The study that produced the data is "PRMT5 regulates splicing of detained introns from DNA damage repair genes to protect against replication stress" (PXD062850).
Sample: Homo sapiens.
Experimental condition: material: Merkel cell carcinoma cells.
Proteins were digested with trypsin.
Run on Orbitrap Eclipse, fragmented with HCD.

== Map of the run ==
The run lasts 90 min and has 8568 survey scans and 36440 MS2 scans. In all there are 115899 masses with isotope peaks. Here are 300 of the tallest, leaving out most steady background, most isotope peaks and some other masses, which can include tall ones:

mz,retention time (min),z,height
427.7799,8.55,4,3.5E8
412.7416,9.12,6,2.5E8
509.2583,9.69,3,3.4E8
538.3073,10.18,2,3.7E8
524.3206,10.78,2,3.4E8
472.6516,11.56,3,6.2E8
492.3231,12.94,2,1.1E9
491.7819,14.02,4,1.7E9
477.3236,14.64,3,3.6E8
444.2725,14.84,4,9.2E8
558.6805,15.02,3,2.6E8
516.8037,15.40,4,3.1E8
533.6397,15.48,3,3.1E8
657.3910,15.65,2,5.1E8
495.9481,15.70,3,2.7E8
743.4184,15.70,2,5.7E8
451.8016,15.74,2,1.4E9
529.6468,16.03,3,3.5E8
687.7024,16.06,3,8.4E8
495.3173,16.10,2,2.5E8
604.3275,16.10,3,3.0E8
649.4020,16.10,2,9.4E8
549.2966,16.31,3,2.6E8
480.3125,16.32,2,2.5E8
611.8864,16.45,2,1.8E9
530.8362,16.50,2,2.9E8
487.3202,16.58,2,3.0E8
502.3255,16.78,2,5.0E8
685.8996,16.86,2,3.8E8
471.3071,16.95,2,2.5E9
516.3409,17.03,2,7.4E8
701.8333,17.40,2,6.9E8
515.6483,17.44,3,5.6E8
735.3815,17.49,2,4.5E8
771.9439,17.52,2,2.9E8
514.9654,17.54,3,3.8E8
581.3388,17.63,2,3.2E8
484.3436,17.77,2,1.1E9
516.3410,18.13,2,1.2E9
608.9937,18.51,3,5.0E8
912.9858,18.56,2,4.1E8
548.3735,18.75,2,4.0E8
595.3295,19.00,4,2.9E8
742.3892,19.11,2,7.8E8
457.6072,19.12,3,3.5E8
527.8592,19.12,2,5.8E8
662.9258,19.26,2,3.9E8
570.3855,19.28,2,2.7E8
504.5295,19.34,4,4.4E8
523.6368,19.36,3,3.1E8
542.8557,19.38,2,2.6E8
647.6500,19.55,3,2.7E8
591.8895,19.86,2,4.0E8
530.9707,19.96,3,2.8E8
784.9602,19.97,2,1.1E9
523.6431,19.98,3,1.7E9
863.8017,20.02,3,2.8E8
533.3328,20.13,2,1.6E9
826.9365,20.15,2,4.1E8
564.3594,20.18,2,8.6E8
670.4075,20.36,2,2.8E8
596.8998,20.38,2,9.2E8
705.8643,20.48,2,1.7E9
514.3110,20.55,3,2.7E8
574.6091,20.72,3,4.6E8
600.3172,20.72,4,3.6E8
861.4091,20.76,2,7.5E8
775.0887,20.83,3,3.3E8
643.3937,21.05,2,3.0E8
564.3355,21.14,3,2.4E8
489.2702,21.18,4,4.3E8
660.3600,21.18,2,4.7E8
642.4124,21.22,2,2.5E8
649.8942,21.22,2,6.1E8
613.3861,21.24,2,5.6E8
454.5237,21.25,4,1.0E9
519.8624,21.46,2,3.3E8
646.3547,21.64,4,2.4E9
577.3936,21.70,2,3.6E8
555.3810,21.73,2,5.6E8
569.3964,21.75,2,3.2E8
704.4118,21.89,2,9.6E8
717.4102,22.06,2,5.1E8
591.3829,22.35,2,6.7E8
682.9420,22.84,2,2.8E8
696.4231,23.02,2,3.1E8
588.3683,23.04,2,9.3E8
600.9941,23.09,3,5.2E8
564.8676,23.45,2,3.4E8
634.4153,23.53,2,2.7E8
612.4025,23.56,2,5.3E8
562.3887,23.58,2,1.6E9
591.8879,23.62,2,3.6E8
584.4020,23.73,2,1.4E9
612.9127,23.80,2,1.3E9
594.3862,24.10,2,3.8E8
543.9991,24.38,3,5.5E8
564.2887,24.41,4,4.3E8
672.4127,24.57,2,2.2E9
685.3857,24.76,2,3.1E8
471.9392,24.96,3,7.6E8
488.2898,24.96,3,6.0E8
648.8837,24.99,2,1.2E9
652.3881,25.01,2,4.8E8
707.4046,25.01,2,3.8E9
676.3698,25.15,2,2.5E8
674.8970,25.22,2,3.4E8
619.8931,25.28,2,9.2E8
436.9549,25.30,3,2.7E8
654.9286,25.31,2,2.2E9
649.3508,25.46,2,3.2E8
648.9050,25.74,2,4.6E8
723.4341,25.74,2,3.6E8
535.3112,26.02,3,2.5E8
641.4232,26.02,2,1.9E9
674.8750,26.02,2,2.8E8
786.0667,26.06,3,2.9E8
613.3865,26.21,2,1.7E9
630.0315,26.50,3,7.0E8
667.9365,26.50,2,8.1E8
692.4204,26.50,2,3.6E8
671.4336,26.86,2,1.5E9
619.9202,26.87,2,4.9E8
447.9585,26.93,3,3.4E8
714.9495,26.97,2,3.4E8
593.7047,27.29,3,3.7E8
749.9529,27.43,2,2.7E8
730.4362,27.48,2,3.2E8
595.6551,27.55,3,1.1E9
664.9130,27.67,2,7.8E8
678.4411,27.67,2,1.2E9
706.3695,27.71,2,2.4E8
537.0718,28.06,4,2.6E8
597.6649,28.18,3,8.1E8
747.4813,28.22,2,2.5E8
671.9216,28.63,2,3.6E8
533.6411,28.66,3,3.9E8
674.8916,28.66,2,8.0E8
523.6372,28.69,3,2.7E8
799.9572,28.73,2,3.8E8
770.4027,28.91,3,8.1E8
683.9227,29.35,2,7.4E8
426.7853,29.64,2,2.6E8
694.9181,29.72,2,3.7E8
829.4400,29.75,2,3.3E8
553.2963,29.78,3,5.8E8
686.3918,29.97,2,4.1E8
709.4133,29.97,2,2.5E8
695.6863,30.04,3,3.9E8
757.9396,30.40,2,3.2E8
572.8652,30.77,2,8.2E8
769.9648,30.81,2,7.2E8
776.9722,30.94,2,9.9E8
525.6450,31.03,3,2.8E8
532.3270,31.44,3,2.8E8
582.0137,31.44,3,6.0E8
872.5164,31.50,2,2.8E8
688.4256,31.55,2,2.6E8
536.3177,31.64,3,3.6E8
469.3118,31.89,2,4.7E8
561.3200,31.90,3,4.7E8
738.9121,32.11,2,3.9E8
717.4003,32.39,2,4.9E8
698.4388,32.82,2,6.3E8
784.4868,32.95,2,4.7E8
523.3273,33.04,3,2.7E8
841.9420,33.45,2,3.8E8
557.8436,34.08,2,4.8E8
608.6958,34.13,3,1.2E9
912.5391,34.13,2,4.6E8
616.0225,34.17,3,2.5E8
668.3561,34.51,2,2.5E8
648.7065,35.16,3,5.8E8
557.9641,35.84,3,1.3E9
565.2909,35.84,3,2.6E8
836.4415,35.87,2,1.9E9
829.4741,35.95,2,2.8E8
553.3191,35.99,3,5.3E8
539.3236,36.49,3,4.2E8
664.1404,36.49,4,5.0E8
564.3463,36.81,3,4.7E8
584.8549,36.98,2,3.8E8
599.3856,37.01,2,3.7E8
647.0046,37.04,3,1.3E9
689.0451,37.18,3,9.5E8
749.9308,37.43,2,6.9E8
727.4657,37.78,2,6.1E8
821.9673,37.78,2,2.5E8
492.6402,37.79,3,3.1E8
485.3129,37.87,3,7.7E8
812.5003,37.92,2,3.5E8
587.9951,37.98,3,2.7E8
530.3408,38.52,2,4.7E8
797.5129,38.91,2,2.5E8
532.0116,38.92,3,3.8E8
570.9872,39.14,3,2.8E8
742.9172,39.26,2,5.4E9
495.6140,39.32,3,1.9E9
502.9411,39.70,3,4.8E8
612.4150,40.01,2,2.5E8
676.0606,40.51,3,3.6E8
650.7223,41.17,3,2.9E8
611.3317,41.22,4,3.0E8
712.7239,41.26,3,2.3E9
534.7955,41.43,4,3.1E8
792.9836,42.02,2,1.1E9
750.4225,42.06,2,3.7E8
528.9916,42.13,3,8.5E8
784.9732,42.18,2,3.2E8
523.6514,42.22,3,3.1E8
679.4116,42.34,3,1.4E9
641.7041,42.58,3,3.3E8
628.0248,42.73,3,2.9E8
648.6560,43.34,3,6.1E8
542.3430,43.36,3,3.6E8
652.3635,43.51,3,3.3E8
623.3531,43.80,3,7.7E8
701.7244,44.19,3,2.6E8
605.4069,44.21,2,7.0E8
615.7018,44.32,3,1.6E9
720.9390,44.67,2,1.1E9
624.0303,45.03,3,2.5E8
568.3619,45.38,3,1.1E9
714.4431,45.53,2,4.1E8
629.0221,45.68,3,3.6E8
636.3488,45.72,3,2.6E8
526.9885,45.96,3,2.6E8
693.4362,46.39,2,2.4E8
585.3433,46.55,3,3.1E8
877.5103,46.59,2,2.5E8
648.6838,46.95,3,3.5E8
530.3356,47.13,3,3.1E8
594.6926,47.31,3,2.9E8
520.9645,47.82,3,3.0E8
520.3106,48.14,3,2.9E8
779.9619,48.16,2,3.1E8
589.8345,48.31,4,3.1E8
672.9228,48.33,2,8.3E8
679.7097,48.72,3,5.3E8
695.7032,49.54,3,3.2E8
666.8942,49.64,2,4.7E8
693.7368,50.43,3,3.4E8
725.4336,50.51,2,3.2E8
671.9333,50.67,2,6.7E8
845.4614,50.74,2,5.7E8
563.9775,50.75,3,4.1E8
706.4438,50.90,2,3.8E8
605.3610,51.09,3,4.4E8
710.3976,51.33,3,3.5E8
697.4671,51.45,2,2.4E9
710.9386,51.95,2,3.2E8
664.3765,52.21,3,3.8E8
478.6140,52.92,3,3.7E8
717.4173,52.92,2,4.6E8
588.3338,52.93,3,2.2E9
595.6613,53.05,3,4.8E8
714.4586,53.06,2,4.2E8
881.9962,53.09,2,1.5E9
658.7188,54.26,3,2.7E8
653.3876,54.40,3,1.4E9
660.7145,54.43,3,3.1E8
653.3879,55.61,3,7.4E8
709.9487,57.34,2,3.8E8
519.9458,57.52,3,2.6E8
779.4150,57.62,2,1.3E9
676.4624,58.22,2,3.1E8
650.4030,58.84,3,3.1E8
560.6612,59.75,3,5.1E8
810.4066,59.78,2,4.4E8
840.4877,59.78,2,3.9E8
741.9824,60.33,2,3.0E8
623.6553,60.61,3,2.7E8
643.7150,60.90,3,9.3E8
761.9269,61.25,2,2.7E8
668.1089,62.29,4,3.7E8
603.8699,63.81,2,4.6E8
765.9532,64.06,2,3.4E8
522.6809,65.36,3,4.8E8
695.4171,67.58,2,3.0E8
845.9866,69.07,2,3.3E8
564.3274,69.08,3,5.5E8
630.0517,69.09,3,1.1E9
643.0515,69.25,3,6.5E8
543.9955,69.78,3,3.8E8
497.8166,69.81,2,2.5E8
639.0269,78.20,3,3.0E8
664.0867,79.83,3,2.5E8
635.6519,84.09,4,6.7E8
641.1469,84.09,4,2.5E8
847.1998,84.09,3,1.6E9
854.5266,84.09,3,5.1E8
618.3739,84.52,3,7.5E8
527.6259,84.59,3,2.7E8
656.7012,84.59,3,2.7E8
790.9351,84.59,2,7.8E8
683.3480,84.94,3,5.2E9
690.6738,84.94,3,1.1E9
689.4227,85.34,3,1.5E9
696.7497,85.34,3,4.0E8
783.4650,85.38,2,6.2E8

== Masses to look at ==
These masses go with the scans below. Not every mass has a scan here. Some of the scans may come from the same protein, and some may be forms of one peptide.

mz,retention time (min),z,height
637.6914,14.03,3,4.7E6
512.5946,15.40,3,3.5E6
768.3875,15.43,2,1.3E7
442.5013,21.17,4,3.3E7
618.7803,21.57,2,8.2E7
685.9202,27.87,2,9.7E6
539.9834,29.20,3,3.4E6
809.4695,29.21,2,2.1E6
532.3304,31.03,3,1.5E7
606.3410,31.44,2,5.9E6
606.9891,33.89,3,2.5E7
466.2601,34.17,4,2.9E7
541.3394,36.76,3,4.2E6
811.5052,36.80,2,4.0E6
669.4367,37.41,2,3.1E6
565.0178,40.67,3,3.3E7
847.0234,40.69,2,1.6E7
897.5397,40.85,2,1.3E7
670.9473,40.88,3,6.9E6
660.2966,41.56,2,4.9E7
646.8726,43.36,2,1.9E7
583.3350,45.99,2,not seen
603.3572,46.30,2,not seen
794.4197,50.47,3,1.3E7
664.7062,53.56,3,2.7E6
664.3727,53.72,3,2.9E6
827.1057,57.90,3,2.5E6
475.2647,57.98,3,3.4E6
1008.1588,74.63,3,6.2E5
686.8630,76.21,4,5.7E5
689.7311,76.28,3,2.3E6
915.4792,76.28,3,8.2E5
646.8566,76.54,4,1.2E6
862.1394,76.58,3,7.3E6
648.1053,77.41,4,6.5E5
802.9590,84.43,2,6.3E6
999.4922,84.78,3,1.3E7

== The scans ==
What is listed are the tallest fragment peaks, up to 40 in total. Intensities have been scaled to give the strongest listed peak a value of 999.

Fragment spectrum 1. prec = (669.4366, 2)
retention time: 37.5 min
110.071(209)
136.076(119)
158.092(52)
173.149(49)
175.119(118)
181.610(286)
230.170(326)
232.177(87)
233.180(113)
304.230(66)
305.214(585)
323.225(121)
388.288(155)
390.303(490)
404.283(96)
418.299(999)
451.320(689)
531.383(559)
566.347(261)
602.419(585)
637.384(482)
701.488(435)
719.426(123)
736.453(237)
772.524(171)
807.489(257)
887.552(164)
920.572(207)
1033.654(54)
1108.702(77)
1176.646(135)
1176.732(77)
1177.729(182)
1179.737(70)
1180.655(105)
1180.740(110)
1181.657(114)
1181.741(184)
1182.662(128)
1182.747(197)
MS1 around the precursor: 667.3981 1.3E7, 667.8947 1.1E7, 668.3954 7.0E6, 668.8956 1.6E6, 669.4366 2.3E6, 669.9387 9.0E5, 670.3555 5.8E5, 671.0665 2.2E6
Proposed sequence: [TMTpro]-ILAVADK[TMTpro]
Assignment confidence: 0.99
Source protein: General transcription factor II-I repeat domain-containing protein 1 (GTF2IRD1, Q9UHL9)
Interpreted peaks: 305.21 cleaved tag, 390.30 a1, 418.30 b1, 451.32 y1, 531.38 b2, 566.35 y2, 602.42 b3, 637.38 y3, 701.49 b4, 719.43 y4-NH3, 736.45 y4, 772.52 b5, 807.49 y5, 887.55 b6, 920.57 y6

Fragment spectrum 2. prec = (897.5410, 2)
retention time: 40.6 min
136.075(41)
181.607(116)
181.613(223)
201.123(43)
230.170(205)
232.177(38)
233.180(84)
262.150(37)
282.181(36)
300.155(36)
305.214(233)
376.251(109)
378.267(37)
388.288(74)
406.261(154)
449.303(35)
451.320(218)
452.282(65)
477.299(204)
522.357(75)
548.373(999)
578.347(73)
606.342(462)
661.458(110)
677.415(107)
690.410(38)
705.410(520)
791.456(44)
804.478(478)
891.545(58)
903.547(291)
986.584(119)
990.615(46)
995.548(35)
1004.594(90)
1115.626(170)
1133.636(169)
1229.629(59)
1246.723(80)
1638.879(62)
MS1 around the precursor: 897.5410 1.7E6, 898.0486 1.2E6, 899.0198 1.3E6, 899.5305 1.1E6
Proposed sequence: [TMTpro]-TAEVVVTEIPK[TMTpro]
Assignment confidence: 0.90
Source protein: 60 kDa heat shock protein, mitochondrial (HSPD1, P10809)
Interpreted peaks: 201.12 int. VT, 300.16 int. AEV, 305.21 cleaved tag, 378.27 a1, 406.26 b1, 449.30 a2, 451.32 y1, 477.30 b2, 548.37 y2, 578.35 a3, 606.34 b3, 661.46 y3, 677.42 a4, 705.41 b4, 804.48 b5, 891.55 y5, 903.55 b6, 986.58 b7-H2O, 990.62 y6, 1004.59 b7, 1115.63 b8-H2O, 1133.64 b8, 1246.72 b9

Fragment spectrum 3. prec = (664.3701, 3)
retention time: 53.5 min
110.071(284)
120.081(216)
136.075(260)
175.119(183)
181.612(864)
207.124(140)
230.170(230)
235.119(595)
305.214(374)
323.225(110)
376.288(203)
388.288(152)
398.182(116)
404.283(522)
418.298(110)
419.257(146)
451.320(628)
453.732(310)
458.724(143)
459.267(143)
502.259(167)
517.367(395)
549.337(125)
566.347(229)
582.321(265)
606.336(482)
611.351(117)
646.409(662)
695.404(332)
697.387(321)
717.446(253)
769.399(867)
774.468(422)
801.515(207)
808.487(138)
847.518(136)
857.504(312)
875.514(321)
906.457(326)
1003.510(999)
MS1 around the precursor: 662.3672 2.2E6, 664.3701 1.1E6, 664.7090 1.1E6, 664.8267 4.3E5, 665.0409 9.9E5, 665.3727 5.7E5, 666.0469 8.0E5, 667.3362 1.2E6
Proposed sequence: [TMTpro]-VLEAGTLPHYFLNGR
Assignment confidence: 0.99
Source protein: Transmembrane protein 102 (TMEM102, Q8N9M5)
Interpreted peaks: 110.07 imm H, 120.08 imm F, 136.08 imm Y, 175.12 y1, 207.12 int. PH-CO, 235.12 int. PH, 305.21 cleaved tag, 376.29 a1, 398.18 int. PHY, 404.28 b1, 453.73 y7++, 459.27 y4, 502.26 y8++, 517.37 b2, 606.34 y5, 646.41 b3, 717.45 b4, 769.40 y6, 774.47 b5, 847.52 a6, 857.50 b6-H2O, 875.51 b6, 906.46 y7, 1003.51 y8

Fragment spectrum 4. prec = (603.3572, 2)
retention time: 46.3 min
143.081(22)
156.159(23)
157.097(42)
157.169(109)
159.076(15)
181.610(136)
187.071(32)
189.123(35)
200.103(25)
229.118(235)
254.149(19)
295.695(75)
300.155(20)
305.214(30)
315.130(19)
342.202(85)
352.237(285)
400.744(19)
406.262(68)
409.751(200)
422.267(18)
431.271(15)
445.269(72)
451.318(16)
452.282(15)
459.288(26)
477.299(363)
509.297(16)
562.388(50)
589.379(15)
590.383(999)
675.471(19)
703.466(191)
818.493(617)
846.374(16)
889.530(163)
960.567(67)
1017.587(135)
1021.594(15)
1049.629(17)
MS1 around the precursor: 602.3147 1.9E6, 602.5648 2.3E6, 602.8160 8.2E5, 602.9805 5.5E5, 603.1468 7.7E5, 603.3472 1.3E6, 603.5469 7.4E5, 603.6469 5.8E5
Proposed sequence: [TMTpro]-TALLDAAGVA
Assignment confidence: 0.99
Source protein: 60 kDa heat shock protein, mitochondrial (HSPD1, P10809)
Interpreted peaks: 143.08 int. AA, 157.10 int. GV, 159.08 int. DA-CO, 187.07 int. DA, 189.12 y2, 200.10 int. AAG, 229.12 int. LD, 300.16 int. LDA, 305.21 cleaved tag, 315.13 int. DAAG, 342.20 int. LLD, 406.26 b1, 459.29 b2-H2O, 477.30 b2, 562.39 a3, 590.38 b3, 675.47 a4, 703.47 b4, 818.49 b5, 889.53 b6, 960.57 b7, 1017.59 b8

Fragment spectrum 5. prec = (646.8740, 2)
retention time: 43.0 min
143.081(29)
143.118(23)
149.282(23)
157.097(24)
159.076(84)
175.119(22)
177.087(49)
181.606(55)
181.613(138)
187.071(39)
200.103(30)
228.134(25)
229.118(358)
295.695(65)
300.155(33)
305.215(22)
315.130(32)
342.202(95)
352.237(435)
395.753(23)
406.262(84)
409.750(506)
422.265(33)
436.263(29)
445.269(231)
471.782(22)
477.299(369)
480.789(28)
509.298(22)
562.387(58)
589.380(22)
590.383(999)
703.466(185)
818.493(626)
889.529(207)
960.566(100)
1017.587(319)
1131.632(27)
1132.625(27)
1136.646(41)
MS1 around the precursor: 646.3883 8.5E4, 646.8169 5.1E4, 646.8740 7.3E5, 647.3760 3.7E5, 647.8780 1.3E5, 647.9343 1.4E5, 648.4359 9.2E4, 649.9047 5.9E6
Against scan 4, this peptide measures about 87.03 Da heavier. Shared peaks include scan 4's b1, b2, b3, b4, b5, b6, b7 and b8.
Proposed sequence: [TMTpro]-TALLDAAGVAS
Assignment confidence: 0.99
Source protein: 60 kDa heat shock protein, mitochondrial (HSPD1, P10809)
Interpreted peaks: 143.08 int. AA, 157.10 int. GV, 159.08 y2-H2O, 177.09 y2, 187.07 int. DA, 200.10 int. AAG, 228.13 int. AGV, 229.12 int. LD, 300.16 int. LDA, 305.22 cleaved tag, 315.13 int. DAAG, 342.20 int. LLD, 406.26 b1, 477.30 b2, 562.39 a3, 590.38 b3, 703.47 b4, 818.49 b5, 889.53 b6, 960.57 b7, 1017.59 b8

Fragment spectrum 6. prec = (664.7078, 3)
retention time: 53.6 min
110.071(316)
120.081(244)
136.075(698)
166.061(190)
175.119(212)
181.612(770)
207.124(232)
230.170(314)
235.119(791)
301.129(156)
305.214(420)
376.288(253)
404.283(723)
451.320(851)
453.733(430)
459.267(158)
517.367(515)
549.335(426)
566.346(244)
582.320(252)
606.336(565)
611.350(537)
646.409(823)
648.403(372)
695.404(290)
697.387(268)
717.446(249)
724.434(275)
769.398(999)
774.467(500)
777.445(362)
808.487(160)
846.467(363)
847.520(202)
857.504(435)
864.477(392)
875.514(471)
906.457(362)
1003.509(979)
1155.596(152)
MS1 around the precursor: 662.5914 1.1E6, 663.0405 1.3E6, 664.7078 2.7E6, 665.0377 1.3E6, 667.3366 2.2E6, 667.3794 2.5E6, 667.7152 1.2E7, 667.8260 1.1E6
Proposed sequence: [TMTpro]-VLEAGTLPHYFLNGR isolated at M+1
Assignment confidence: 0.99
Source protein: Transmembrane protein 102 (TMEM102, Q8N9M5)
Interpreted peaks: 110.07 imm H, 120.08 imm F, 136.08 imm Y, 175.12 y1, 207.12 int. PH-CO, 235.12 int. PH, 301.13 int. HY, 305.21 cleaved tag, 376.29 a1, 404.28 b1, 453.73 y7++, 459.27 y4, 517.37 b2, 606.34 y5, 646.41 b3, 717.45 b4, 769.40 y6, 774.47 b5, 847.52 a6, 857.50 b6-H2O, 875.51 b6, 906.46 y7, 1003.51 y8

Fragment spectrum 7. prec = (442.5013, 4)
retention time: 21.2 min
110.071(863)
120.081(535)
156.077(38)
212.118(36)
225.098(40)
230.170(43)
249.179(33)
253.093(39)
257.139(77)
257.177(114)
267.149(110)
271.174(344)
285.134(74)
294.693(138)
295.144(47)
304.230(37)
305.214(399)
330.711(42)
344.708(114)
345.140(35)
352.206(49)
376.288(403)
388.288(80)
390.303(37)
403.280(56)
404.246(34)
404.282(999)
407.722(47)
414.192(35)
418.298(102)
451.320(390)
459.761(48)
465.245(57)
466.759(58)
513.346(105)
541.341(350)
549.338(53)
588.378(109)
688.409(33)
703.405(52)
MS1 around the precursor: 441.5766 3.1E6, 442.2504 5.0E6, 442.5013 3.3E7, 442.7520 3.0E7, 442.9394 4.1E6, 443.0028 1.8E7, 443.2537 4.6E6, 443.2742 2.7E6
Proposed sequence: [TMTpro]-VHFFTQDHK[TMTpro]
Assignment confidence: 0.99
Source protein: Protein phosphatase 1A (PPM1A, P35813)
Interpreted peaks: 110.07 imm H, 120.08 imm F, 225.10 int. DH-CO, 253.09 int. DH, 257.14 int. HF-CO, 267.15 int. FF-CO, 271.17 b2++, 285.13 int. HF, 294.69 y2++, 295.14 int. FF, 305.21 cleaved tag, 344.71 b3++, 345.14 int. TQD, 352.21 y3++, 376.29 a1, 404.28 b1, 407.72 y4-NH3++, 451.32 y1, 459.76 b5-H2O++, 466.76 y5++, 513.35 a2, 541.34 b2, 588.38 y2, 688.41 b3, 703.41 y3

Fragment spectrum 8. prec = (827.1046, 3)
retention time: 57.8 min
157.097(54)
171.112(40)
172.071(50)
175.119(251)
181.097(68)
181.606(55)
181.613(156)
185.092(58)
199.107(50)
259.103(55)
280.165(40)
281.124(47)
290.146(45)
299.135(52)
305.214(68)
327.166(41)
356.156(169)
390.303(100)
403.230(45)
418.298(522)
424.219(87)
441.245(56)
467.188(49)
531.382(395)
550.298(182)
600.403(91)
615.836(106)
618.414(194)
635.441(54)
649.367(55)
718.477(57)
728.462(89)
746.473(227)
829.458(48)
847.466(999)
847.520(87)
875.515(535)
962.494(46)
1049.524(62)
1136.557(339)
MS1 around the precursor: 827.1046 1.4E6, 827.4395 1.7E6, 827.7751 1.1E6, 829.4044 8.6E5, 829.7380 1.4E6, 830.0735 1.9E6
Proposed sequence: [TMTpro]-LLSQEPSNGISSDPTVFLDR
Assignment confidence: 0.99
Source protein: Transportin-3 (TNPO3, Q9Y5L0)
Interpreted peaks: 157.10 int. PS-CO, 171.11 int. GI, 172.07 int. NG, 175.12 y1, 181.10 int. PT-H2O, 185.09 int. PS, 199.11 int. PT, 259.10 int. SNG, 281.12 int. PSN-H2O, 290.15 y2, 299.14 int. PSN, 305.21 cleaved tag, 356.16 int. PSNG, 390.30 a1, 403.23 y3, 418.30 b1, 531.38 b2, 550.30 y4, 600.40 b3-H2O, 618.41 b3, 649.37 y5, 718.48 a4, 728.46 b4-H2O, 746.47 b4, 829.46 y7-H2O, 847.47 y7, 847.52 a5, 875.52 b5, 962.49 y8, 1049.52 y9, 1136.56 y10

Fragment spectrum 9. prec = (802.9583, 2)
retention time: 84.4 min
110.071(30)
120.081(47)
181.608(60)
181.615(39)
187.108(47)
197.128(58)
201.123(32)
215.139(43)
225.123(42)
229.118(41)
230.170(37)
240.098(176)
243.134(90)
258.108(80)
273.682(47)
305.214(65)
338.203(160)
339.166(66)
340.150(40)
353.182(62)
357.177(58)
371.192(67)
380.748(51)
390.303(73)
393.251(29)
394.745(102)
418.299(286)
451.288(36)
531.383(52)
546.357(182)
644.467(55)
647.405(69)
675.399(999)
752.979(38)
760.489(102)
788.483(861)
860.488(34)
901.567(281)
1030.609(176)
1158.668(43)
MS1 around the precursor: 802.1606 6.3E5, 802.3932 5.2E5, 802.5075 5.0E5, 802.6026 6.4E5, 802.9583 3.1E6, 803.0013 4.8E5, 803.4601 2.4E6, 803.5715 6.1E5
Proposed sequence: [TMTpro]-IQEIIEQLDVT
Assignment confidence: 0.99
Source protein: 60 kDa heat shock protein, mitochondrial (HSPD1, P10809)
Interpreted peaks: 201.12 y2-H2O, 215.14 int. EI-CO, 225.12 int. EI-H2O, 229.12 int. LD, 240.10 int. QE-H2O, 243.13 int. EI, 258.11 int. QE, 305.21 cleaved tag, 353.18 int. QEI-H2O, 357.18 int. QLD, 371.19 int. QEI, 390.30 a1, 418.30 b1, 546.36 b2, 647.41 a3, 675.40 b3, 760.49 a4, 788.48 b4, 901.57 b5, 1030.61 b6, 1158.67 b7

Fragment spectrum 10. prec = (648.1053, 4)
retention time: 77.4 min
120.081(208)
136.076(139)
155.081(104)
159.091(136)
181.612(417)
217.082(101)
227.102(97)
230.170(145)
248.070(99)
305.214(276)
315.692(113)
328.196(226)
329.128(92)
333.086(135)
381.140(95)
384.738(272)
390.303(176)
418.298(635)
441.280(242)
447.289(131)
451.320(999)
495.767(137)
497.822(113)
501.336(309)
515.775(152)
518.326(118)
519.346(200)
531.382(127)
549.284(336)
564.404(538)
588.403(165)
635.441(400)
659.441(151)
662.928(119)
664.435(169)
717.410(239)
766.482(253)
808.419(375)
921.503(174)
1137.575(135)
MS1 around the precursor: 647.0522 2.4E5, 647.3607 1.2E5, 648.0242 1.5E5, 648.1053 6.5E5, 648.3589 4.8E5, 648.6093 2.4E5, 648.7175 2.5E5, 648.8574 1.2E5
Proposed sequence: [TMTpro]-ITEC[Carbamidomethyl]LSELC[Carbamidomethyl]SVQVMALK[TMTpro]
Assignment confidence: 0.99
Source protein: Transportin-3 (TNPO3, Q9Y5L0)
Interpreted peaks: 217.08 int. SE, 248.07 int. C[Carbamidomethyl]S, 305.21 cleaved tag, 390.30 a1, 418.30 b1, 451.32 y1, 501.34 b2-H2O, 519.35 b2, 564.40 y2, 635.44 y3, 766.48 y4, 808.42 b4, 921.50 b5, 1137.58 b7

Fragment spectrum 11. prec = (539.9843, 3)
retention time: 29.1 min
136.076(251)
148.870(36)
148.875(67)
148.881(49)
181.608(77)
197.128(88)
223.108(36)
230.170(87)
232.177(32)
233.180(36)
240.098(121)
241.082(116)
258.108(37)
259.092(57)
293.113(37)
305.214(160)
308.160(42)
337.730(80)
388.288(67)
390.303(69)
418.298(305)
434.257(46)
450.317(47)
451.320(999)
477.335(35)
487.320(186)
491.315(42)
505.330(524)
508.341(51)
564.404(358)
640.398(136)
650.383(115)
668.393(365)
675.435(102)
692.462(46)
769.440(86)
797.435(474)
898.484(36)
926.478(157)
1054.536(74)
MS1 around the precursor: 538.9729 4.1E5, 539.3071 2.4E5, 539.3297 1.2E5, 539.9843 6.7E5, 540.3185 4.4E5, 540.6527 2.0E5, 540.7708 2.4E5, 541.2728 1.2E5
Proposed sequence: [TMTpro]-LSYEEQLK[TMTpro]
Assignment confidence: 0.99
Source protein: tRNA (uracil-5-)-methyltransferase homolog B (TRMT2B, Q96GJ1)
Interpreted peaks: 136.08 imm Y, 240.10 int. EQ-H2O, 241.08 int. EE-H2O, 258.11 int. EQ, 259.09 int. EE, 293.11 int. YE, 305.21 cleaved tag, 390.30 a1, 418.30 b1, 451.32 y1, 477.34 a2, 487.32 b2-H2O, 505.33 b2, 564.40 y2, 640.40 a3, 650.38 b3-H2O, 668.39 b3, 675.44 y3-NH3, 692.46 y3, 769.44 a4, 797.44 b4, 898.48 a5, 926.48 b5, 1054.54 b6

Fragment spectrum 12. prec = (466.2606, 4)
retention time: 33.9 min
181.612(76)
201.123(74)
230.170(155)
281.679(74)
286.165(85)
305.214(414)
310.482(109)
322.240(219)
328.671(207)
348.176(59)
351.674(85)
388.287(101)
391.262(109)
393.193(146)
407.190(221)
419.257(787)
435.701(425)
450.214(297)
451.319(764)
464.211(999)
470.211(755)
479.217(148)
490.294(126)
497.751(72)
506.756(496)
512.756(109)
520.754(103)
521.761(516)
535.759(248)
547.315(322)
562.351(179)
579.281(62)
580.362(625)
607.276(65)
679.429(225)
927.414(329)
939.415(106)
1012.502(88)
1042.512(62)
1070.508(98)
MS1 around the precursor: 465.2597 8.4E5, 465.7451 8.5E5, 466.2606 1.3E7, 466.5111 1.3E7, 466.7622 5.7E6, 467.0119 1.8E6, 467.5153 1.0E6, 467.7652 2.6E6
Proposed sequence: [TMTpro]-NAGVEGSLIVEK[TMTpro], carrying a calcium ion in place of two protons (+37.947 Da) at an undetermined site
Assignment confidence: 0.90
Source protein: 60 kDa heat shock protein, mitochondrial (HSPD1, P10809)
Interpreted peaks: 281.68 y2-H2O++, 305.21 cleaved tag, 391.26 a1, 419.26 b1, 451.32 y1, 490.29 b2, 547.32 b3, 562.35 y2-H2O, 580.36 y2, 679.43 y3, 939.42 b7-H2O, 1042.51 a8, 1070.51 b8

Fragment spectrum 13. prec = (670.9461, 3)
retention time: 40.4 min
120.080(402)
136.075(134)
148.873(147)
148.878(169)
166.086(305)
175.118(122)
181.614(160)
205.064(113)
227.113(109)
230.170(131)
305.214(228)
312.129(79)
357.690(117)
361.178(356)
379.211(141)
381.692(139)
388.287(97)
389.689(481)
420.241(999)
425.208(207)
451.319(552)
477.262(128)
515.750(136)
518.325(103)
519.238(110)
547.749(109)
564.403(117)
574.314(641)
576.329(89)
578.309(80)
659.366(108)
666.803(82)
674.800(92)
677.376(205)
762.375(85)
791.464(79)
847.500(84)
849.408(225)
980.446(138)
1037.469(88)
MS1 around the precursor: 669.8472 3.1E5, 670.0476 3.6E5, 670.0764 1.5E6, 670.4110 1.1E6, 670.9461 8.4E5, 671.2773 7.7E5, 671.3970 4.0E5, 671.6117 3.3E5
Proposed sequence: [TMTpro]-DPGM[Oxidation]GAMGGMGGGM[Oxidation]GGGMF
Assignment confidence: 0.35
Alternatives: [TMTpro]-DPGM[Oxidation]GAMGGM[Oxidation]GGGMGGGMF - 0.30; [TMTpro]-DPGM[Oxidation]GAMGGMGGGMGGGM[Oxidation]F - 0.25
Same sequence; the site is what is uncertain.
Source protein: 60 kDa heat shock protein, mitochondrial (HSPD1, P10809)
Interpreted peaks (first sequence): 120.08 imm F, 166.09 y1, 305.21 cleaved tag, 420.24 b1, 574.31 b3, 849.41 b6, 980.45 b7, 1037.47 b8

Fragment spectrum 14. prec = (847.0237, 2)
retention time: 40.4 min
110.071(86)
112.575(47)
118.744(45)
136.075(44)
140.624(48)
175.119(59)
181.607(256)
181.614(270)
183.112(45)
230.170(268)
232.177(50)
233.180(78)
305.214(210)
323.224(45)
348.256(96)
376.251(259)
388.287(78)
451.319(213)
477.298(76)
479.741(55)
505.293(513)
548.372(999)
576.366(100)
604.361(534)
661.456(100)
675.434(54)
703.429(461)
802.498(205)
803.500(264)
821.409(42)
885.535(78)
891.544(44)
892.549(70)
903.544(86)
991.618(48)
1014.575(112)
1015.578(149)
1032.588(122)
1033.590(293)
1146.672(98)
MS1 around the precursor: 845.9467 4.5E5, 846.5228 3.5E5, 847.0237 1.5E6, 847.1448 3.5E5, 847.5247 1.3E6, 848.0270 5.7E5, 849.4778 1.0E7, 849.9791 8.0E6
Compared with scan 2, this peptide measures about 101.03 Da lighter. The peaks in common include that scan's y1, y2, y3 and y5. Moved by the same mass: that scan's b4 to 604.36 (b3 here), b5 to 703.43 (b4 here), b6 to 802.50 (b5 here), b7 to 903.54 (b6 here), b8 to 1032.59 (b7 here).
Proposed sequence: [TMTpro]-AEVVVTEIPK[TMTpro]
Assignment confidence: 0.99
Source protein: 60 kDa heat shock protein, mitochondrial (HSPD1, P10809)
Interpreted peaks: 305.21 cleaved tag, 348.26 a1, 376.25 b1, 451.32 y1, 477.30 a2, 505.29 b2, 548.37 y2, 576.37 a3, 604.36 b3, 661.46 y3, 675.43 a4, 703.43 b4, 802.50 b5, 885.54 b6-H2O, 891.54 y5, 903.54 b6, 1014.58 b7-H2O, 1032.59 b7

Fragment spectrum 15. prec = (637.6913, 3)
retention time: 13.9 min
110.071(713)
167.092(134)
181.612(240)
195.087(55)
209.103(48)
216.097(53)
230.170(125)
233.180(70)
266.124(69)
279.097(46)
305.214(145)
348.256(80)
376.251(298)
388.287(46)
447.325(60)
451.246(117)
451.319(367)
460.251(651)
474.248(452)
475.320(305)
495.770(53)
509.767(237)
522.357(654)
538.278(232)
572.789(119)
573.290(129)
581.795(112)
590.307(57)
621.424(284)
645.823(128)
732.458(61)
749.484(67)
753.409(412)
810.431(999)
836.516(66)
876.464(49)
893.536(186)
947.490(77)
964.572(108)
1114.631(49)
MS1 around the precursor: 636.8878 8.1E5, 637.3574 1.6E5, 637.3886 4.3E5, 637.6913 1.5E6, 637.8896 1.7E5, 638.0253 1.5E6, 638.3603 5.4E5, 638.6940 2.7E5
Proposed sequence: [TMTpro]-AVYDGHAGSQVAK[TMTpro]
Assignment confidence: 0.99
Source protein: Protein phosphatase 1A (PPM1A, P35813)
Interpreted peaks: 110.07 imm H, 167.09 int. GH-CO, 195.09 int. GH, 209.10 int. HA, 216.10 int. SQ, 266.12 int. GHA, 279.10 int. YD, 305.21 cleaved tag, 348.26 a1, 376.25 b1, 447.33 a2, 451.32 y1, 474.25 b6++, 475.32 b2, 509.77 b7++, 522.36 y2, 538.28 b8++, 572.79 b9-H2O++, 573.29 b9-H2O++ M+1, 581.80 b9++, 621.42 y3, 645.82 b10++, 732.46 y4-NH3, 749.48 y4, 753.41 b4, 810.43 b5, 836.52 y5, 893.54 y6, 947.49 b6, 964.57 y7

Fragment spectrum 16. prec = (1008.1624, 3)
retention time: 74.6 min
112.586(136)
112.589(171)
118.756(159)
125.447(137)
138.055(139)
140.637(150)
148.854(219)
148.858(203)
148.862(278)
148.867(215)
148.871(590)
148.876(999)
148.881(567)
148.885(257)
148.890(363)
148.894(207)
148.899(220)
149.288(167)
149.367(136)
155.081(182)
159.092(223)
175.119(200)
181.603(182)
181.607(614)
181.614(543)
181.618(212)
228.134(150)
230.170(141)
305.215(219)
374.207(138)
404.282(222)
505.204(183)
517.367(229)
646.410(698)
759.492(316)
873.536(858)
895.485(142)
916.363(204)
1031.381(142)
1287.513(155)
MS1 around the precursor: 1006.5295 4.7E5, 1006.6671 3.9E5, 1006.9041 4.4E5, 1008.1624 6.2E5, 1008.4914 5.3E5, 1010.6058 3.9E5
Proposed sequence: [TMTpro]-VIEINPYLLGTM[Oxidation]AGGAADC[Carbamidomethyl]SFW[Dioxidation]ER
Assignment confidence: 0.40
Source protein: Proteasome subunit beta type-5 (PSMB5, P28074), if the peptide is right
Interpreted peaks: 159.09 imm W, 175.12 y1, 305.22 cleaved tag, 374.21 int. PYL, 404.28 b1, 505.20 y3-NH3, 517.37 b2, 646.41 b3, 759.49 b4, 873.54 b5, 916.36 y6, 1031.38 y7, 1287.51 y11

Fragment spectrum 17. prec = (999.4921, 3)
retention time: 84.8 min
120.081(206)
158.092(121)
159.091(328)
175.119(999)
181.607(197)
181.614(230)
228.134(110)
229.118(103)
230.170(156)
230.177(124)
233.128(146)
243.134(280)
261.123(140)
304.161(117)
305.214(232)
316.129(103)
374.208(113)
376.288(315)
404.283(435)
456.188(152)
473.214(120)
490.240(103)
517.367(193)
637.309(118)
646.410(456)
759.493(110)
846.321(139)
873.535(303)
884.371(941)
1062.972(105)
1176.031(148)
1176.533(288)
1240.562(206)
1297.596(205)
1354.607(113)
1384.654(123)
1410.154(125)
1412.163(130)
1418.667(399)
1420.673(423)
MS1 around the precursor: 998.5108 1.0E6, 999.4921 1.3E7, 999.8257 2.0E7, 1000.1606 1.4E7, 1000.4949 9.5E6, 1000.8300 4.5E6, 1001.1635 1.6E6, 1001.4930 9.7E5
Proposed sequence: [TMTpro]-VIEINPYLLGTMAGGAADC[Carbamidomethyl]SFWER plus a sodium ion in place of a proton (+21.982 Da), site not determined
Assignment confidence: 0.40
Source protein: Proteasome subunit beta type-5 (PSMB5, P28074), if the peptide is right
Interpreted peaks: 120.08 imm F, 158.09 y1-NH3, 159.09 imm W, 175.12 y1, 228.13 int. IN, 233.13 int. PY-CO, 243.13 int. IE, 261.12 int. PY, 304.16 y2, 305.21 cleaved tag, 316.13 int. WE, 374.21 int. PYL, 376.29 a1, 404.28 b1, 473.21 y3-NH3, 490.24 y3, 517.37 b2, 637.31 y4, 646.41 b3, 759.49 b4, 873.54 b5, 884.37 y6, 1176.03 y21++, 1176.53 y21++ M+1, 1240.56 y22++

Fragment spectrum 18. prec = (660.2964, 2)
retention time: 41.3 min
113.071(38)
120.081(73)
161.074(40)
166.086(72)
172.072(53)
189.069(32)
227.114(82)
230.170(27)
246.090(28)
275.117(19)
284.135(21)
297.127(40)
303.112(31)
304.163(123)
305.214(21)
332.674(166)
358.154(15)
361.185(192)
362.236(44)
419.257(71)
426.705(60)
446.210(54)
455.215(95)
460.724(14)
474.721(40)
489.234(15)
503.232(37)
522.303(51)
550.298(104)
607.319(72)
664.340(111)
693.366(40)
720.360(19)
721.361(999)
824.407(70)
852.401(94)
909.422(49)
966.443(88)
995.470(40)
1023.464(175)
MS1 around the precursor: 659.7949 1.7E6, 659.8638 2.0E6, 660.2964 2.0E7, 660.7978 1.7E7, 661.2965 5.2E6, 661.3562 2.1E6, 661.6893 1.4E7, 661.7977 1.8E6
Proposed sequence: [TMTpro]-GGMGGGMGGGMF
Assignment confidence: 0.99
Source protein: 60 kDa heat shock protein, mitochondrial (HSPD1, P10809)
Interpreted peaks: 120.08 imm F, 161.07 int. GM-CO, 166.09 y1, 172.07 int. GGG, 189.07 int. GM, 246.09 int. GMG, 297.13 y2, 303.11 int. GMGG, 305.21 cleaved tag, 362.24 b1, 419.26 b2, 522.30 a3, 550.30 b3, 607.32 b4, 664.34 b5, 693.37 a6, 721.36 b6, 824.41 a7, 852.40 b7, 909.42 b8, 966.44 b9, 995.47 a10, 1023.46 b10

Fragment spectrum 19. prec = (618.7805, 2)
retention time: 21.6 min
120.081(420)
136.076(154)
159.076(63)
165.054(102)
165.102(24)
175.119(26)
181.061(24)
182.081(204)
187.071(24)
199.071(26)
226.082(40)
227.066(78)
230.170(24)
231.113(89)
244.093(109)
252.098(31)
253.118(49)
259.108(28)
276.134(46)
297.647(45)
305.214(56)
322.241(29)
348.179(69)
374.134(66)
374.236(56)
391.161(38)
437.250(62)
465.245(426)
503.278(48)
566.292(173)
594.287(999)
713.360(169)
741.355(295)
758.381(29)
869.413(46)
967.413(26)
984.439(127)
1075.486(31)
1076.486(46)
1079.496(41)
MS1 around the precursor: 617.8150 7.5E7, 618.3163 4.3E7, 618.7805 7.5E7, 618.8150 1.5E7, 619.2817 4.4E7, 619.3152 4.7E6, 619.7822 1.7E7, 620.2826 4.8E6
Proposed sequence: [TMTpro]-C[Carbamidomethyl]EFQDAY
Assignment confidence: 0.99
Source protein: 60 kDa heat shock protein, mitochondrial (HSPD1, P10809)
Interpreted peaks: 120.08 imm F, 136.08 imm Y, 159.08 int. DA-CO, 182.08 y1, 187.07 int. DA, 244.09 int. QD, 253.12 y2, 276.13 int. FQ, 305.21 cleaved tag, 391.16 int. FQD, 437.25 a1, 465.25 b1, 566.29 a2, 594.29 b2, 713.36 a3, 741.36 b3, 869.41 b4, 967.41 b5-NH3, 984.44 b5

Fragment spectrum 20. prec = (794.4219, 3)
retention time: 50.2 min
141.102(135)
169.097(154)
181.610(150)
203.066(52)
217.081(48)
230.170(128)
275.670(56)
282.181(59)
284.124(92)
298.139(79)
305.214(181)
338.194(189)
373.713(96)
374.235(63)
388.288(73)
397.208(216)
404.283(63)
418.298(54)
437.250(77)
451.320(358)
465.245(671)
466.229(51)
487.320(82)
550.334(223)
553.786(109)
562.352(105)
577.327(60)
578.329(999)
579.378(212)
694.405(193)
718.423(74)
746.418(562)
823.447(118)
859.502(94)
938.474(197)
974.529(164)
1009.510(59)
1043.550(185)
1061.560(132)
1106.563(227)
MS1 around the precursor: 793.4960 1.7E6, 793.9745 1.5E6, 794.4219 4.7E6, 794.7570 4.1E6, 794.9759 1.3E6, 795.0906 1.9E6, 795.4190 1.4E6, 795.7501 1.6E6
Proposed sequence: [TMTpro]-C[Carbamidomethyl]IPALDSLTPAN[Deamidated]EDQK[TMTpro]
Assignment confidence: 0.99
Source protein: 60 kDa heat shock protein, mitochondrial (HSPD1, P10809)
Interpreted peaks: 141.10 int. PA-CO, 169.10 int. PA, 203.07 int. DS, 282.18 int. IPA, 284.12 int. PAN[Deamidated], 305.21 cleaved tag, 397.21 int. PALD, 437.25 a1, 451.32 y1, 465.25 b1, 550.33 a2, 553.79 y7++, 562.35 y2-NH3, 578.33 b2, 579.38 y2, 694.41 y3, 718.42 a4, 746.42 b4, 823.45 y4, 859.50 b5, 938.47 y5, 974.53 b6, 1009.51 y6, 1043.55 b7-H2O, 1061.56 b7, 1106.56 y7

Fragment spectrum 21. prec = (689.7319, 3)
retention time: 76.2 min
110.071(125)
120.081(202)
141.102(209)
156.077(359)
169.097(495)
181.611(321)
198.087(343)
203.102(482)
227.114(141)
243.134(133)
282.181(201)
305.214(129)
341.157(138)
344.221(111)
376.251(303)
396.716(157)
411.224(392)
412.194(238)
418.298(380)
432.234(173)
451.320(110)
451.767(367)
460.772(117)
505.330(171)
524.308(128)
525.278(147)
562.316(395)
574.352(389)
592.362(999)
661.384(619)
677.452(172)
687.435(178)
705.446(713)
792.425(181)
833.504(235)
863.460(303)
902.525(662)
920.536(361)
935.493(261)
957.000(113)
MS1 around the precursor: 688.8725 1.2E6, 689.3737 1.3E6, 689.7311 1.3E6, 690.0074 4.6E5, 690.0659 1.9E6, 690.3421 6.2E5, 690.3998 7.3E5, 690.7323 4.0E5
Proposed sequence: [TMTpro]-ISSIQSIVPALEIANAH
Assignment confidence: 0.99
Source protein: 60 kDa heat shock protein, mitochondrial (HSPD1, P10809)
Interpreted peaks: 110.07 imm H, 141.10 int. PA-CO, 156.08 y1, 169.10 int. PA, 198.09 y4-NH3++, 227.11 y2, 243.13 int. LE, 282.18 int. PAL, 305.21 cleaved tag, 341.16 y3, 411.22 int. PALE, 412.19 y4, 418.30 b1, 505.33 b2, 524.31 int. PALEI, 525.28 y5, 574.35 b3-H2O, 592.36 b3, 677.45 a4, 687.44 b4-H2O, 705.45 b4, 833.50 b5, 902.53 b6-H2O, 920.54 b6, 935.49 y9

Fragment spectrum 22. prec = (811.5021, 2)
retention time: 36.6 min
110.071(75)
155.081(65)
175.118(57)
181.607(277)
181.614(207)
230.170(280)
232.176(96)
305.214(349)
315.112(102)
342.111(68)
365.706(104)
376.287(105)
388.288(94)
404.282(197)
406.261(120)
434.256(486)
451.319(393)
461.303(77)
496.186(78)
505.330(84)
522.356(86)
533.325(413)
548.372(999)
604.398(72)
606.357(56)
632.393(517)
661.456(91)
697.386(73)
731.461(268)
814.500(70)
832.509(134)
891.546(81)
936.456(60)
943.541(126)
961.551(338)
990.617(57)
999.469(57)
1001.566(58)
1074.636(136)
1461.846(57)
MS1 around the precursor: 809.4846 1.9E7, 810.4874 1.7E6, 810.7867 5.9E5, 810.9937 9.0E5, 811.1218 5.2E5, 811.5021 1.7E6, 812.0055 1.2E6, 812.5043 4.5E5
Against scan 14, this peptide measures about 71.04 Da lighter. Recurring here: that scan's y1, y2, y3 and y5. Shifted by that mass: that scan's b2 to 434.26 (b1 here), b3 to 533.33 (b2 here), b4 to 632.39 (b3 here), b5 to 731.46 (b4 here), b6 to 832.51 (b5 here).
Proposed sequence: [TMTpro]-EVVVTEIPK[TMTpro]
Assignment confidence: 0.99
Source protein: 60 kDa heat shock protein, mitochondrial (HSPD1, P10809)
Interpreted peaks: 305.21 cleaved tag, 406.26 a1, 434.26 b1, 451.32 y1, 505.33 a2, 533.33 b2, 548.37 y2, 604.40 a3, 632.39 b3, 661.46 y3, 731.46 b4, 814.50 b5-H2O, 832.51 b5, 891.55 y5, 943.54 b6-H2O, 961.55 b6, 990.62 y6, 1074.64 b7

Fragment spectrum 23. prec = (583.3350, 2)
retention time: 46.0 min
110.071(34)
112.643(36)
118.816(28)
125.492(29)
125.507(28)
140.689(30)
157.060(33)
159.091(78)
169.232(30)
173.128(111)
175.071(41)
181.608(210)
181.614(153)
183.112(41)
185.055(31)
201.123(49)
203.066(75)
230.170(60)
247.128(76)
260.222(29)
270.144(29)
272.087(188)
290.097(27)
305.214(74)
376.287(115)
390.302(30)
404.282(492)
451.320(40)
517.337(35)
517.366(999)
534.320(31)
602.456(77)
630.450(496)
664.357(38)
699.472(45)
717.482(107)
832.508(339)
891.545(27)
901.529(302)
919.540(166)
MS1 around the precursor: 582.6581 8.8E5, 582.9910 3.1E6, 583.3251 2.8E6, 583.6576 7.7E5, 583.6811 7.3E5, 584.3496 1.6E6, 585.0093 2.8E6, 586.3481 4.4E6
Proposed sequence: not identified

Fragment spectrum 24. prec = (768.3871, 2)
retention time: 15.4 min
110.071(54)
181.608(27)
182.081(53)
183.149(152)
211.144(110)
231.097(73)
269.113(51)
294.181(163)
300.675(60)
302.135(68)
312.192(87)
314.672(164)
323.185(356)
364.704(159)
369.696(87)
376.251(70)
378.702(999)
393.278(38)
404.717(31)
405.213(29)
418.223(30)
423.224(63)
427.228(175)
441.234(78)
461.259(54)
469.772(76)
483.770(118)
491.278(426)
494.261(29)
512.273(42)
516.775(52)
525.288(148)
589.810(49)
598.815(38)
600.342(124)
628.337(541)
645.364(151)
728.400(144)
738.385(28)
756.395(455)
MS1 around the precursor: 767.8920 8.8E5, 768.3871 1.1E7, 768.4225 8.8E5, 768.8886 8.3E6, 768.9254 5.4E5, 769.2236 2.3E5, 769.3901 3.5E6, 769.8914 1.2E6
Proposed sequence: [TMTpro]-ADHQPLTEASY
Assignment confidence: 0.99
Source protein: Small ribosomal subunit protein uS2 (RPSA, P08865) (or a close relative)
Interpreted peaks: 110.07 imm H, 182.08 y1, 183.15 int. PL-CO, 211.14 int. PL, 231.10 int. TE, 269.11 y2, 294.18 int. PLT-H2O, 302.14 int. TEA, 312.19 int. PLT, 376.25 b1, 418.22 b5-H2O++, 427.23 b5++, 441.23 int. PLTE, 483.77 b6++, 491.28 b2, 512.27 int. PLTEA, 525.29 b7-H2O++, 589.81 b8-H2O++, 598.82 b8++, 600.34 a3, 628.34 b3, 728.40 a4, 738.39 b4-H2O, 756.40 b4

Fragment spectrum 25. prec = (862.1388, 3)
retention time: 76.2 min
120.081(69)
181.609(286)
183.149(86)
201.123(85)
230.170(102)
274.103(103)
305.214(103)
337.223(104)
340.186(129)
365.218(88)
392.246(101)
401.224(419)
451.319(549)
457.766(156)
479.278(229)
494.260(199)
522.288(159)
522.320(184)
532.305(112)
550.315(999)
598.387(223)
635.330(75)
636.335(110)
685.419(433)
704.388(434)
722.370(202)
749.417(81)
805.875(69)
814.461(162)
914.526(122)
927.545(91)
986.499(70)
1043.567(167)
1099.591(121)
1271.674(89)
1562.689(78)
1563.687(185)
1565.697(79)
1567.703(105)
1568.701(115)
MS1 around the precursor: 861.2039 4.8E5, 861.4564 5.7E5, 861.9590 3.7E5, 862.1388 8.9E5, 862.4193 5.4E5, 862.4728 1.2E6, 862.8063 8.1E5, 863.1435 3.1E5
Proposed sequence: [TMTpro]-SSAPGPLELDLTGDLESFK[TMTpro]
Assignment confidence: 0.99
Source protein: Rho GDP-dissociation inhibitor 1 (ARHGDIA, P52565)
Interpreted peaks: 120.08 imm F, 274.10 int. TGD, 305.21 cleaved tag, 340.19 int. PLE, 365.22 int. PGPL, 392.25 b1, 451.32 y1, 479.28 b2, 494.26 int. PGPLE, 522.32 a3, 532.31 b3-H2O, 550.32 b3, 598.39 y2, 685.42 y3, 704.39 b5, 814.46 y4, 914.53 b7, 927.55 y5, 1043.57 b8, 1099.59 y7, 1271.67 b10

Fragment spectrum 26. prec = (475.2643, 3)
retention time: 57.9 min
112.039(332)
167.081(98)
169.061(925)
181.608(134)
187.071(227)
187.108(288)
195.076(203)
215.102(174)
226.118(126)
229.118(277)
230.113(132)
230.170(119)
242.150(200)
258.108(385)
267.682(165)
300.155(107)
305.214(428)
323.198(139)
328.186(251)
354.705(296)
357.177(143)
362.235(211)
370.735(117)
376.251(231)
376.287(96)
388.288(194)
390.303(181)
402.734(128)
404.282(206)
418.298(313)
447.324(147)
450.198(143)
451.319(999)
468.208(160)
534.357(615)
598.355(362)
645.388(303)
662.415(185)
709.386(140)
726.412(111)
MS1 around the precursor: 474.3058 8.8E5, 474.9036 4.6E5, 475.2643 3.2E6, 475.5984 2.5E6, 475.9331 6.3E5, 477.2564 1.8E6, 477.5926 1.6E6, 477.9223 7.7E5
Proposed sequence: [Acetyl]-SGALDVLQM[Oxidation]K[TMTpro]
Assignment confidence: 0.99
Source protein: Small ribosomal subunit protein uS2 (RPSA, P08865) (or a close relative)
Interpreted peaks: 169.06 b2-H2O, 187.07 b2, 230.11 a3, 242.15 int. GAL, 258.11 b3, 300.16 int. ALD, 305.21 cleaved tag, 328.19 int. LDV, 357.18 int. GALD, 451.32 y1, 468.21 b5-H2O, 534.36 y2-CH4SO, 598.36 y2, 662.42 y3-CH4SO, 709.39 y3-NH3, 726.41 y3

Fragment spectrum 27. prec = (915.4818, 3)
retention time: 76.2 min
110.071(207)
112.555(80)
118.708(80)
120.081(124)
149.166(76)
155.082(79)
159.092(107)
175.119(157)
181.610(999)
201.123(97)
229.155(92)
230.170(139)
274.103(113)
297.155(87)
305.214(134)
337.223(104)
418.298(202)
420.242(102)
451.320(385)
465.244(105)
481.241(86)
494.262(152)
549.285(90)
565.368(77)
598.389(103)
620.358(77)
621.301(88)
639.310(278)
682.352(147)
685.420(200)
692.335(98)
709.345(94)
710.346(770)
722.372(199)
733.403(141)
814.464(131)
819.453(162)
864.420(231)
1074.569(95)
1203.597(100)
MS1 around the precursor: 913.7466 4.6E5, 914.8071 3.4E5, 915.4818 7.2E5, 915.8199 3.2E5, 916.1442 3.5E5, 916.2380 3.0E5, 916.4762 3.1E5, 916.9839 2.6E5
Relative to scan 25, this peptide measures about 160.03 Da heavier. Shared peaks include scan 25's y1, y2, y3 and y4. Shifted by that mass: that scan's b2 to 639.31 (b3 here), b3 to 710.35 (b4 here), b5 to 864.42 (b6 here), b8 to 1203.60 (b9 here).
Proposed sequence: [TMTpro]-C[Carbamidomethyl]SSAPGPLELDLTGDLESFK[TMTpro]
Assignment confidence: 0.99
Source protein: Rho GDP-dissociation inhibitor 1 (ARHGDIA, P52565)
Interpreted peaks: 120.08 imm F, 274.10 int. TGD, 305.21 cleaved tag, 451.32 y1, 465.24 b1, 494.26 int. PGPLE, 598.39 y2, 621.30 b3-H2O, 639.31 b3, 682.35 a4, 685.42 y3, 692.34 b4-H2O, 710.35 b4, 814.46 y4, 864.42 b6, 1203.60 b9

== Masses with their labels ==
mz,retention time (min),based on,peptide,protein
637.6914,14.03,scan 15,[TMTpro]-AVYDGHAGSQVAK[TMTpro],PPM1A
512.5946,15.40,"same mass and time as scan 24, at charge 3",[TMTpro]-ADHQPLTEASY,RPSA (or a close relative)
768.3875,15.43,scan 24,[TMTpro]-ADHQPLTEASY,RPSA (or a close relative)
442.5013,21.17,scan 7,[TMTpro]-VHFFTQDHK[TMTpro],PPM1A
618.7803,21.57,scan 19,[TMTpro]-C[Carbamidomethyl]EFQDAY,HSPD1
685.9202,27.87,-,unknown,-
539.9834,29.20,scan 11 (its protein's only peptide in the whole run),[TMTpro]-LSYEEQLK[TMTpro],TRMT2B (rests on one peptide)
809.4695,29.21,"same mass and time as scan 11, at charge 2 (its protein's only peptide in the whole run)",[TMTpro]-LSYEEQLK[TMTpro],TRMT2B (rests on one peptide)
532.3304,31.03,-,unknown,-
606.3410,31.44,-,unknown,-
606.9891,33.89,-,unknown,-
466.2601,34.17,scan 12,[TMTpro]-NAGVEGSLIVEK[TMTpro] + a calcium ion in place of two protons (+37.947 Da) (site open),HSPD1
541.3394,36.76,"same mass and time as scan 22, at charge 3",[TMTpro]-EVVVTEIPK[TMTpro],HSPD1
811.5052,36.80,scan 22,[TMTpro]-EVVVTEIPK[TMTpro],HSPD1
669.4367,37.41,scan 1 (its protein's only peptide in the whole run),[TMTpro]-ILAVADK[TMTpro],GTF2IRD1 (rests on one peptide)
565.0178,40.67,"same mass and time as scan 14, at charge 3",[TMTpro]-AEVVVTEIPK[TMTpro],HSPD1
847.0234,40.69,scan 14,[TMTpro]-AEVVVTEIPK[TMTpro],HSPD1
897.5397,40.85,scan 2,[TMTpro]-TAEVVVTEIPK[TMTpro],HSPD1
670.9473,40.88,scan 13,[TMTpro]-DPGM[Oxidation]GAMGGMGGGM[Oxidation]GGGMF (site uncertain),HSPD1
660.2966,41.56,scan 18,[TMTpro]-GGMGGGMGGGMF,HSPD1
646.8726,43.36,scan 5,[TMTpro]-TALLDAAGVAS,HSPD1
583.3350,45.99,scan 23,unknown,-
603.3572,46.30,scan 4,[TMTpro]-TALLDAAGVA,HSPD1
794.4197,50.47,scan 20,[TMTpro]-C[Carbamidomethyl]IPALDSLTPAN[Deamidated]EDQK[TMTpro],HSPD1
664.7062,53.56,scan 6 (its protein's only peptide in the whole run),[TMTpro]-VLEAGTLPHYFLNGR isolated at M+1,TMEM102 (rests on one peptide)
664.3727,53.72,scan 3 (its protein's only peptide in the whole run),[TMTpro]-VLEAGTLPHYFLNGR,TMEM102 (rests on one peptide)
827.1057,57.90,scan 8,[TMTpro]-LLSQEPSNGISSDPTVFLDR,TNPO3
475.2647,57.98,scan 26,[Acetyl]-SGALDVLQM[Oxidation]K[TMTpro],RPSA (or a close relative)
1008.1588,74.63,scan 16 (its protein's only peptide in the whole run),[TMTpro]-VIEINPYLLGTM[Oxidation]AGGAADC[Carbamidomethyl]SFW[Dioxidation]ER (only a guess),"PSMB5, if the peptide is right (rests on one peptide)"
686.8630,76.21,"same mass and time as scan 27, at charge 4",[TMTpro]-C[Carbamidomethyl]SSAPGPLELDLTGDLESFK[TMTpro],ARHGDIA
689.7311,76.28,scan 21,[TMTpro]-ISSIQSIVPALEIANAH,HSPD1
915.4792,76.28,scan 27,[TMTpro]-C[Carbamidomethyl]SSAPGPLELDLTGDLESFK[TMTpro],ARHGDIA
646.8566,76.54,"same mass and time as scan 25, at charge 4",[TMTpro]-SSAPGPLELDLTGDLESFK[TMTpro],ARHGDIA
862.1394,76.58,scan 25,[TMTpro]-SSAPGPLELDLTGDLESFK[TMTpro],ARHGDIA
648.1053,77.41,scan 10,[TMTpro]-ITEC[Carbamidomethyl]LSELC[Carbamidomethyl]SVQVMALK[TMTpro],TNPO3
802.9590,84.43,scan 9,[TMTpro]-IQEIIEQLDVT,HSPD1
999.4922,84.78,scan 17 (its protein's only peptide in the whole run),"[TMTpro]-VIEINPYLLGTMAGGAADC[Carbamidomethyl]SFWER plus a sodium ion in place of a proton (+21.982 Da), site not determined (only a guess)","PSMB5, if the peptide is right (rests on one peptide)"

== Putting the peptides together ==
- Scans 2, 4, 5, 9, 12, 13, 14, 18, 19, 20, 21 and 22: 12 peptides of 60 kDa heat shock protein, mitochondrial (HSPD1, P10809). These scans cover residues 237-243, 251-267, 371-381, 447-462, 482-493, 527-537, 541-551 and 555-573 of its 573 residues.
- Scans 7 and 15: 2 peptides of Protein phosphatase 1A (PPM1A, P35813). These scans cover residues 57-69 and 157-165 of its 382 residues.
- Scans 8 and 10: 2 peptides of Transportin-3 (TNPO3, Q9Y5L0). These scans cover residues 577-593 and 595-614 of its 923 residues.
- Scans 24 and 26: 2 peptides of Small ribosomal subunit protein uS2 (RPSA, P08865). These scans cover residues 2-11 and 129-139 of its 295 residues. Each could also come from a close relative.
- Scans 25 and 27: 2 peptides of Rho GDP-dissociation inhibitor 1 (ARHGDIA, P52565). These scans cover residues 79-98 of its 204 residues.